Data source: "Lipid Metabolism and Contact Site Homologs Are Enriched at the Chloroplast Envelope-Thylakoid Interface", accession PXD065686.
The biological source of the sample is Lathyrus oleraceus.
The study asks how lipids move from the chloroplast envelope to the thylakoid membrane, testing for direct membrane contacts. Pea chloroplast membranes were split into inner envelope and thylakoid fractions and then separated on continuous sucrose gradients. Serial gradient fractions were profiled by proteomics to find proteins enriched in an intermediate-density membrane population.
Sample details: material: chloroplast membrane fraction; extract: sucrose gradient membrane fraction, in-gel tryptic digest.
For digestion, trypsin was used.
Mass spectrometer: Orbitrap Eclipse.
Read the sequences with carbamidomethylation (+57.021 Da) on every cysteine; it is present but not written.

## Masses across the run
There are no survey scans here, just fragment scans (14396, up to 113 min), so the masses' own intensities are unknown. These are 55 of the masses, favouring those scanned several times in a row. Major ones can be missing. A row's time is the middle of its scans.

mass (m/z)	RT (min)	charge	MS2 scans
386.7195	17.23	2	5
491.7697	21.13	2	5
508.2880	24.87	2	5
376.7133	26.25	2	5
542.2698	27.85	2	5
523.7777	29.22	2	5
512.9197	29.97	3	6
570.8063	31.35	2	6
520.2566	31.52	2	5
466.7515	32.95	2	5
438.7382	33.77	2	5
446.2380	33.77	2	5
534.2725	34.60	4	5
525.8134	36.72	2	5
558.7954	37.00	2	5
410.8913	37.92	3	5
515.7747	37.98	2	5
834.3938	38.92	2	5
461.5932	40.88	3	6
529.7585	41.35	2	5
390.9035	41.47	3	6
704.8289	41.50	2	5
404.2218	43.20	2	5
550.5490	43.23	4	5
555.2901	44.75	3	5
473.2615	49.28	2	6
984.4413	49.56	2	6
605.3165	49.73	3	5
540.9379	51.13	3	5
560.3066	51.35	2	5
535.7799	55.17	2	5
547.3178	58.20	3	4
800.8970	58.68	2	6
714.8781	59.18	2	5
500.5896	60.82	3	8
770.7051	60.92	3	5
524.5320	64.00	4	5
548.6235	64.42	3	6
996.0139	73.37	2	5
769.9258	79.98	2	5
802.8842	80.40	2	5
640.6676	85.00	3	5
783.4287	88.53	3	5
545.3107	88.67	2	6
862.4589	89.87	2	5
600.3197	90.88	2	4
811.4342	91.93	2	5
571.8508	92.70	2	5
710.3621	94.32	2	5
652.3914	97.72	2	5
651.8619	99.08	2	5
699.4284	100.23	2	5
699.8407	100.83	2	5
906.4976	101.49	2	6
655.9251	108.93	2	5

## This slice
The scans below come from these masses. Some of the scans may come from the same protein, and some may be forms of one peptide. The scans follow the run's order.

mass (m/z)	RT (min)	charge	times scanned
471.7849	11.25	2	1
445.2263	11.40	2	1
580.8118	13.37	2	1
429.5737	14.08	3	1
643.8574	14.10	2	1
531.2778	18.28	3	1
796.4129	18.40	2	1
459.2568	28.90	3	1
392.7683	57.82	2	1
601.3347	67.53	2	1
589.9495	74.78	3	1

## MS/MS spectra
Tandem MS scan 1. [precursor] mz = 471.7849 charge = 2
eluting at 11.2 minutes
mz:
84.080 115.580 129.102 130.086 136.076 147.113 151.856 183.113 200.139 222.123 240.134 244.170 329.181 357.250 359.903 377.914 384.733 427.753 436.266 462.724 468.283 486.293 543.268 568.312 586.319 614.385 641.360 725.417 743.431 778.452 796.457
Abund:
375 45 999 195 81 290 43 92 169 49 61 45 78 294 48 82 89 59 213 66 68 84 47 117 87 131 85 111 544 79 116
Hits:
- AKEKEPLK 99%
Labelled peaks:
84.080 → K-NH3 immonium
129.102 → y1-H2O
130.086 → y1-NH3
147.113 → y1
183.113 → b2-NH3
200.139 → b2
329.181 → b3
357.250 → y3
427.753 → y7-NH3^2+
436.266 → y7^2+
468.283 → y4-H2O
486.293 → y4
568.312 → b5-H2O
586.319 → b5
614.385 → y5
725.417 → y6-H2O
743.431 → y6
778.452 → b7-H2O
796.457 → b7

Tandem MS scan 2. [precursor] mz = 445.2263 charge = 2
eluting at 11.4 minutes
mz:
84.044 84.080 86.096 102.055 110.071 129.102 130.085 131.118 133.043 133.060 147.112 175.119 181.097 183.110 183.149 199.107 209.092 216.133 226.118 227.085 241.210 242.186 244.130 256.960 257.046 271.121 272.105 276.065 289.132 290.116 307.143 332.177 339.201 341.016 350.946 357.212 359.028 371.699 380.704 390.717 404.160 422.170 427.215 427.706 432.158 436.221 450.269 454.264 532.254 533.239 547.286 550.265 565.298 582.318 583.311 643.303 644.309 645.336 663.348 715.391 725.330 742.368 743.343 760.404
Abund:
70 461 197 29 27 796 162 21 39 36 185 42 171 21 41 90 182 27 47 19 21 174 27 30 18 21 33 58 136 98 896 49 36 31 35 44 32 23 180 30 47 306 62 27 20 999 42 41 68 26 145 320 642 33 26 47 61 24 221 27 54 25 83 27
Hits:
- EPLKDCK 99%
Labelled peaks:
84.044 → E-H2O immonium
84.080 → K-NH3 immonium
86.096 → L/I immonium
102.055 → a1
129.102 → y1-H2O
130.085 → y1-NH3
133.043 → C(cam) immonium
147.112 → y1
199.107 → a2
209.092 → b2-H2O
216.133 → KD-CO internal
242.186 → LK internal
244.130 → KD internal
276.065 → DC internal
289.132 → y2-H2O
290.116 → y2-NH3
307.143 → y2
332.177 → y5^2+
357.212 → LKD internal
371.699 → y6-H2O^2+
380.704 → y6^2+
404.160 → y3-H2O
422.170 → y3
436.221 → precursor-H2O^2+
450.269 → b4-H2O
454.264 → PLKD internal
532.254 → y4-H2O
533.239 → y4-NH3
550.265 → y4
565.298 → b5-H2O
583.311 → b5
645.336 → y5-H2O
663.348 → y5
725.330 → b6-H2O
743.343 → b6
760.404 → y6

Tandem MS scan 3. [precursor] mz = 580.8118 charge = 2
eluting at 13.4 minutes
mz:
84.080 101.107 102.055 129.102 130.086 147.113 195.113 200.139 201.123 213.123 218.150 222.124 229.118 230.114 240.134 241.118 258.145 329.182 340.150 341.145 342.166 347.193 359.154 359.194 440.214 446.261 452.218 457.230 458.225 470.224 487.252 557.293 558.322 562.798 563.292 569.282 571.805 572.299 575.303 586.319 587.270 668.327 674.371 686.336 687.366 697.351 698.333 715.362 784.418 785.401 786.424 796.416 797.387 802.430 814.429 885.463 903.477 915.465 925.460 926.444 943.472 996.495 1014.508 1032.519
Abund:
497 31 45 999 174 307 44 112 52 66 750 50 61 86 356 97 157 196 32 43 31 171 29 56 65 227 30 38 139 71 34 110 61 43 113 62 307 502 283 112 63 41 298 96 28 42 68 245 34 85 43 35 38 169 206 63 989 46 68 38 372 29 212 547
Hits:
- KETQVEVEAK 99%
Labelled peaks:
84.080 → K-NH3 immonium
101.107 → a1
102.055 → E immonium
129.102 → y1-H2O
130.086 → y1-NH3
147.113 → y1
200.139 → y2-H2O
201.123 → y2-NH3
218.150 → y2
229.118 → VE internal
230.114 → TQ internal
240.134 → b2-H2O
241.118 → b2-NH3
258.145 → b2
329.182 → y3-H2O
341.145 → ETQ-H2O internal
342.166 → b3-NH3
347.193 → y3
359.154 → ETQ internal
359.194 → b3
446.261 → y4
457.230 → VEVE internal
458.225 → ETQV internal
470.224 → b4-NH3
487.252 → b4
557.293 → y5-H2O
558.322 → a5
571.805 → precursor-H2O^2+
572.299 → precursor-NH3^2+
575.303 → y5
586.319 → b5
674.371 → y6
687.366 → a6
697.351 → b6-H2O
698.333 → b6-NH3
715.362 → b6
784.418 → y7-H2O
785.401 → y7-NH3
796.416 → b7-H2O
802.430 → y7
814.429 → b7
885.463 → y8-H2O
903.477 → y8
925.460 → b8-H2O
926.444 → b8-NH3
943.472 → b8
996.495 → b9-H2O
1014.508 → b9
1032.519 → y9

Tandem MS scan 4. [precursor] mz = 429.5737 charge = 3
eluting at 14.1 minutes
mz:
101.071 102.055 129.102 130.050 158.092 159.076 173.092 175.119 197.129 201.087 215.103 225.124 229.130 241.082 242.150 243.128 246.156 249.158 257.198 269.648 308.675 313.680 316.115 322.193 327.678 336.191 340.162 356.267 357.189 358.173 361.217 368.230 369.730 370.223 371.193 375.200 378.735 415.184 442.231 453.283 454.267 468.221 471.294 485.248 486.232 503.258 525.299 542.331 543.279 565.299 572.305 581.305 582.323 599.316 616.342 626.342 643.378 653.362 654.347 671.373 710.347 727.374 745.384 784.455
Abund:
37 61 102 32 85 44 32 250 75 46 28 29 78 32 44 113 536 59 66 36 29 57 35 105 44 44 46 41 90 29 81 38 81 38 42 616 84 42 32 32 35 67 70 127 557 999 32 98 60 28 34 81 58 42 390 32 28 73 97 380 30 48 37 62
Hits:
- KKVDAELQEAR 99%
Labelled peaks:
101.071 → Q immonium
102.055 → E immonium
129.102 → b2^2+
158.092 → y1-NH3
173.092 → AE-CO internal
175.119 → y1
201.087 → AE internal
215.103 → VD internal
229.130 → y2-NH3
242.150 → LQ internal
243.128 → y4-H2O^2+
246.156 → y2
257.198 → b2
308.675 → y5^2+
316.115 → DAE internal
327.678 → b6-NH3^2+
336.191 → b6^2+
356.267 → b3
357.189 → y3-H2O
358.173 → y3-NH3
371.193 → ELQ internal
375.200 → y3
415.184 → VDAE internal
442.231 → AELQ internal
453.283 → b4-H2O
454.267 → b4-NH3
471.294 → b4
485.248 → y4-H2O
486.232 → y4-NH3
503.258 → y4
525.299 → b5-NH3
542.331 → b5
599.316 → y5-NH3
616.342 → y5
643.378 → a6
653.362 → b6-H2O
654.347 → b6-NH3
671.373 → b6
727.374 → y6-H2O
745.384 → y6
784.455 → b7

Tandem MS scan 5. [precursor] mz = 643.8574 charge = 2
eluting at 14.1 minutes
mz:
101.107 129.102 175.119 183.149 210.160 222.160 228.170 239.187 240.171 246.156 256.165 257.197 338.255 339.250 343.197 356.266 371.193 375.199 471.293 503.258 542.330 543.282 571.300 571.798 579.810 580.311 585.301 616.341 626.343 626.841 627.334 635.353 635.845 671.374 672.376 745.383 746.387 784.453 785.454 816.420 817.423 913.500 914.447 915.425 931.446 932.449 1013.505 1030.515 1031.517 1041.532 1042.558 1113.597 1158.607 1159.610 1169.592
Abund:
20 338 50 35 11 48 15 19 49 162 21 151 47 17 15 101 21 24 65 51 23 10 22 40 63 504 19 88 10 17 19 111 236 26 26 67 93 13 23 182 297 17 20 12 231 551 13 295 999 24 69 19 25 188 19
Same neutral mass as scan 4, at another charge and at about the same time. Recurring here: scan 4's b6, b7, y1, y2, y3, y4, y5 and y6.
Hits:
- KKVDAELQEAR 99%
Labelled peaks:
101.107 → a1
175.119 → y1
239.187 → b2-H2O
240.171 → b2-NH3
246.156 → y2
257.197 → b2
338.255 → b3-H2O
343.197 → KVD internal
356.266 → b3
371.193 → ELQ internal
375.199 → y3
471.293 → b4
503.258 → y4
542.330 → b5
571.300 → y10-NH3^2+
579.810 → y10^2+
616.341 → y5
671.374 → b6
745.383 → y6
784.453 → b7
816.420 → y7
931.446 → y8
1030.515 → y9
1158.607 → y10

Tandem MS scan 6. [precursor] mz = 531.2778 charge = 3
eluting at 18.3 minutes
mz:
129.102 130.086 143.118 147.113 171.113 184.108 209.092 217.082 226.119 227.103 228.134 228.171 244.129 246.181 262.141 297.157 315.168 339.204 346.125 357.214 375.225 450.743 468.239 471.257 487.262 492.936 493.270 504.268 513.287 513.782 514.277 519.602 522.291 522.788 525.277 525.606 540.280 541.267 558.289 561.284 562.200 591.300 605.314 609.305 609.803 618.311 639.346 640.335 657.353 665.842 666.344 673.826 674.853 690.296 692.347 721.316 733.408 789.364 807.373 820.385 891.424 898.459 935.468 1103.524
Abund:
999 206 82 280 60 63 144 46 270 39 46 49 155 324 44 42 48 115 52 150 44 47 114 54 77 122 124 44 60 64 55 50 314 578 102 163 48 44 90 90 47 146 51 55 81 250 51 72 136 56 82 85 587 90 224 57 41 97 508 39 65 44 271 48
Hits:
- DKLNSVKDTSEEVK 99%
Labelled peaks:
129.102 → y1-H2O
130.086 → y1-NH3
147.113 → y1
217.082 → DT internal
226.119 → b2-H2O
227.103 → b2-NH3
228.134 → LN internal
228.171 → y2-H2O
244.129 → b2
246.181 → y2
297.157 → LNS-H2O internal
315.168 → LNS internal
339.204 → b3-H2O
346.125 → SEE internal
357.214 → b3
375.225 → y3
450.743 → b8^2+
468.239 → y8^2+
471.257 → b4
492.936 → y13^3+
493.270 → y13^3+ iso1
504.268 → y4
525.277 → precursor-H2O^3+
525.606 → precursor-NH3^3+
540.280 → b5-H2O
541.267 → b5-NH3
558.289 → b5
561.284 → y10^2+
591.300 → y5
609.305 → b11^2+
609.803 → y11-NH3^2+
618.311 → y11^2+
639.346 → b6-H2O
640.335 → b6-NH3
657.353 → b6
665.842 → y12-H2O^2+
666.344 → y12-NH3^2+
673.826 → b12^2+
674.853 → y12^2+
692.347 → y6
789.364 → y7-H2O
807.373 → y7
935.468 → y8

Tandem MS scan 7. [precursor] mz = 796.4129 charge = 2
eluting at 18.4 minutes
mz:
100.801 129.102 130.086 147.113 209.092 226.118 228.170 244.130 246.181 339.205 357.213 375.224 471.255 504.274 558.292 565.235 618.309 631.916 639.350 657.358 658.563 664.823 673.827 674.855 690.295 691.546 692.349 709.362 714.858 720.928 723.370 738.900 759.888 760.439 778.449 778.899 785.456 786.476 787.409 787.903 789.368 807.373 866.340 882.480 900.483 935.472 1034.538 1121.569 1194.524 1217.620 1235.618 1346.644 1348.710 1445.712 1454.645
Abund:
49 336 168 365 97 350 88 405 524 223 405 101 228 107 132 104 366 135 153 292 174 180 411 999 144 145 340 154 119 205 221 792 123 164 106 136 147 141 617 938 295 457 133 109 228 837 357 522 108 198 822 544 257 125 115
Same neutral mass as scan 6, at another charge and at about the same time. The peaks in common include scan 6's y2, y3, y4, y6, y7, y8, y11^2+ and y12^2+.
Hits:
- DKLNSVKDTSEEVK 99%
Labelled peaks:
129.102 → y1-H2O
130.086 → y1-NH3
147.113 → y1
226.118 → b2-H2O
228.170 → y2-H2O
244.130 → b2
246.181 → y2
339.205 → b3-H2O
357.213 → b3
375.224 → y3
471.255 → b4
504.274 → y4
558.292 → b5
618.309 → y11^2+
639.350 → b6-H2O
657.358 → b6
664.823 → b12-H2O^2+
673.827 → b12^2+
674.855 → y12^2+
692.349 → y6
714.858 → b13-NH3^2+
723.370 → b13^2+
738.900 → y13^2+
785.456 → b7
787.409 → precursor-H2O^2+
787.903 → precursor-NH3^2+
789.368 → y7-H2O
807.373 → y7
882.480 → b8-H2O
900.483 → b8
935.472 → y8
1034.538 → y9
1121.569 → y10
1217.620 → b11
1235.618 → y11
1346.644 → b12
1348.710 → y12
1445.712 → b13

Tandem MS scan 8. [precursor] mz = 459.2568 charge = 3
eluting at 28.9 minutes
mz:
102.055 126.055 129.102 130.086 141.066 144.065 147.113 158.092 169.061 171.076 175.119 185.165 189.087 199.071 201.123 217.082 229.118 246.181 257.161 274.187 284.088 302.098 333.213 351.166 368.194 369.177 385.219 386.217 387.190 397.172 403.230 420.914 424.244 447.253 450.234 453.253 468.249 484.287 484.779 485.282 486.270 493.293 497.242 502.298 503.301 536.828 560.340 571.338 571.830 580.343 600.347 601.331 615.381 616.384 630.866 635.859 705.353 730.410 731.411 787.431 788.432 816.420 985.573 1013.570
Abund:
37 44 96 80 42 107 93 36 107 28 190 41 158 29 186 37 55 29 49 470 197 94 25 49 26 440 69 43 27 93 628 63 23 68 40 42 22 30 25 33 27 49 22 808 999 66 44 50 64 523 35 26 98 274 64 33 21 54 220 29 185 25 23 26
Hits:
- DTSIRDKLNSVK 99%
Labelled peaks:
129.102 → y1-H2O
130.086 → y1-NH3
147.113 → y1
189.087 → a2
199.071 → b2-H2O
217.082 → b2
246.181 → y2
333.213 → y3
420.914 → y11^3+
447.253 → y4
453.253 → precursor-H2O^3+
536.828 → y9^2+
560.340 → y5
571.338 → y10-H2O^2+
571.830 → y10-NH3^2+
580.343 → y10^2+
630.866 → y11^2+
816.420 → b7
Probably co-isolated: EGDIVEVR (2+), giving y1 175.119, y2 274.187, b3 302.098, y3 403.230, y4 502.298, y5 615.381, y6 730.410, y7 787.431

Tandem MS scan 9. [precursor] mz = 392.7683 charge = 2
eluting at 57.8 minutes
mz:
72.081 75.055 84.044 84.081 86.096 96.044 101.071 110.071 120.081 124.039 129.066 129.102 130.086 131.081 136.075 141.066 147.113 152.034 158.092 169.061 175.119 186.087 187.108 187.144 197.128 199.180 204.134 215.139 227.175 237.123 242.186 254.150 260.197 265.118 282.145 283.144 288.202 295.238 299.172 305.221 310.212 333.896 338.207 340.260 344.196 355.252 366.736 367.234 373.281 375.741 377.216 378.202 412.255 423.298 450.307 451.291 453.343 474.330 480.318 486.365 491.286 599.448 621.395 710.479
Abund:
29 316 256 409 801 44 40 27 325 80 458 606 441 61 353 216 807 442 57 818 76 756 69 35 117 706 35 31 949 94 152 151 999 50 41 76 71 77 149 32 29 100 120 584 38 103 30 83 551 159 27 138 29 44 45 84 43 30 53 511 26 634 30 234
Hits:
- GQLLLLK 99%
Labelled peaks:
84.044 → Q-NH3 immonium
84.081 → K-NH3 immonium
86.096 → L/I immonium
101.071 → Q immonium
129.102 → y1-H2O
130.086 → y1-NH3
147.113 → y1
158.092 → a2
169.061 → b2-NH3
186.087 → b2
199.180 → LL-CO internal
227.175 → LL internal
242.186 → y2-H2O
260.197 → y2
282.145 → b3-NH3
299.172 → b3
340.260 → LLL internal
373.281 → y3
412.255 → b4
453.343 → LLLL internal
486.365 → y4
599.448 → y5
621.395 → b6-NH3
710.479 → y6-NH3

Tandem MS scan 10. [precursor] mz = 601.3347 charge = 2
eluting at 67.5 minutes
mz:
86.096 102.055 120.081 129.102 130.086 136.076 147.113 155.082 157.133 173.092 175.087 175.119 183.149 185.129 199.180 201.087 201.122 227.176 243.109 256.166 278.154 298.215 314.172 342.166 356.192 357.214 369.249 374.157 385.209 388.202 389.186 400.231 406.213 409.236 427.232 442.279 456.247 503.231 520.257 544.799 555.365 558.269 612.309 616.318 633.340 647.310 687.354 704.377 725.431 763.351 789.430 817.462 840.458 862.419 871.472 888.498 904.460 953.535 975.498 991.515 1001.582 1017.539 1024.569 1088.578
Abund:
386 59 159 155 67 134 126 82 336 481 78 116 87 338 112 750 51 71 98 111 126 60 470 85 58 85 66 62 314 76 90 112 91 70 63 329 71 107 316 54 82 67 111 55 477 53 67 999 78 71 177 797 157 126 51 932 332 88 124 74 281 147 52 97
Hits:
- AEIALALNQMK 99%
Labelled peaks:
86.096 → L/I immonium
102.055 → E immonium
129.102 → y1-H2O
130.086 → y1-NH3
147.113 → y1
157.133 → IA-CO internal
173.092 → a2
185.129 → IA internal
201.087 → b2
243.109 → NQ internal
256.166 → ALA internal
278.154 → y2
298.215 → IAL internal
314.172 → b3
356.192 → LNQ internal
357.214 → a4
369.249 → IALA internal
385.209 → b4
388.202 → y3-H2O
389.186 → y3-NH3
406.213 → y3
409.236 → y7^2+
427.232 → ALNQ internal
503.231 → y4-NH3
520.257 → y4
616.318 → y5-NH3
633.340 → y5
687.354 → y6-NH3
704.377 → y6
817.462 → y7
871.472 → y8-NH3
888.498 → y8
1001.582 → y9

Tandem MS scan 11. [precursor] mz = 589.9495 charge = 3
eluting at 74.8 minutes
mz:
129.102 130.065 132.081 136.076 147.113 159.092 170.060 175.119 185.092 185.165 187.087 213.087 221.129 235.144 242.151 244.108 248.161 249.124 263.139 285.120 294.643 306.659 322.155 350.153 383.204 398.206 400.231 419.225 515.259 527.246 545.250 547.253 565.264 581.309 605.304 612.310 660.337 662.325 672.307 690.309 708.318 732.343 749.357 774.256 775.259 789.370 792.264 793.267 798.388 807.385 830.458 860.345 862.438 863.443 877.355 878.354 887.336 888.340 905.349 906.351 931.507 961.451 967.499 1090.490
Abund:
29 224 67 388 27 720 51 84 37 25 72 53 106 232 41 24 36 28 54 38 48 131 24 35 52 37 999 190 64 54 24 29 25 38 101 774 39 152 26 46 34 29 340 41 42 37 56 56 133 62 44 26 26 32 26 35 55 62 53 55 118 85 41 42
Hits:
- YVSAGSIEYWPDPQR 99%
Labelled peaks:
136.076 → Y immonium
159.092 → W immonium
175.119 → y1
185.092 → PD-CO internal
213.087 → PD internal
235.144 → a2
249.124 → y4-H2O^2+
263.139 → b2
306.659 → y5^2+
322.155 → YW-CO internal
350.153 → YW internal
383.204 → y3-NH3
400.231 → y3
515.259 → y4
547.253 → b6-H2O
565.264 → b6
612.310 → y5
660.337 → b7-H2O
798.388 → y6
807.385 → b8
961.451 → y7
1090.490 → y8

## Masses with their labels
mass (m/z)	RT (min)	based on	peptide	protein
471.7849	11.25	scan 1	AKEKEPLK	MPBQ/MBSQ family SAM-binding methyltransferase profile domain-containing protein (A0A9D4W4Q2)
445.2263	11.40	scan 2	EPLKDCK	MPBQ/MBSQ family SAM-binding methyltransferase profile domain-containing protein (A0A9D4W4Q2)
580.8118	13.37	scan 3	KETQVEVEAK	ATP synthase subunit b', chloroplastic (A0A9D5B718)
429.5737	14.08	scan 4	KKVDAELQEAR	ATP synthase subunit b', chloroplastic (A0A9D5B718)
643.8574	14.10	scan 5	KKVDAELQEAR	ATP synthase subunit b', chloroplastic (A0A9D5B718)
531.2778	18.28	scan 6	DKLNSVKDTSEEVK	ATP synthase subunit b', chloroplastic (A0A9D5B718)
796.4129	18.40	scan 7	DKLNSVKDTSEEVK	ATP synthase subunit b', chloroplastic (A0A9D5B718)
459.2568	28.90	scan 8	DTSIRDKLNSVK	ATP synthase subunit b', chloroplastic (A0A9D5B718)
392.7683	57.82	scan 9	GQLLLLK	Protein chup1 (A0A9D4YBM3)
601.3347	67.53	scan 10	AEIALALNQMK	ATP synthase subunit b', chloroplastic (A0A9D5B718)
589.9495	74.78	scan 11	YVSAGSIEYWPDPQR	MPBQ/MBSQ family SAM-binding methyltransferase profile domain-containing protein (A0A9D4W4Q2)

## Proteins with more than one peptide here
- Scans 1, 2 and 11: 3 peptides of MPBQ/MBSQ family SAM-binding methyltransferase profile domain-containing protein (KIW84_061622, A0A9D4W4Q2). These scans cover residues 160-170 and 189-203 of its 347 residues.
- Scans 3, 4, 5, 6, 7, 8 and 10: 5 peptides of ATP synthase subunit b', chloroplastic (KIW84_020201, A0A9D5B718). These scans cover residues 166-184, 199-219 and 225-235 of its 268 residues.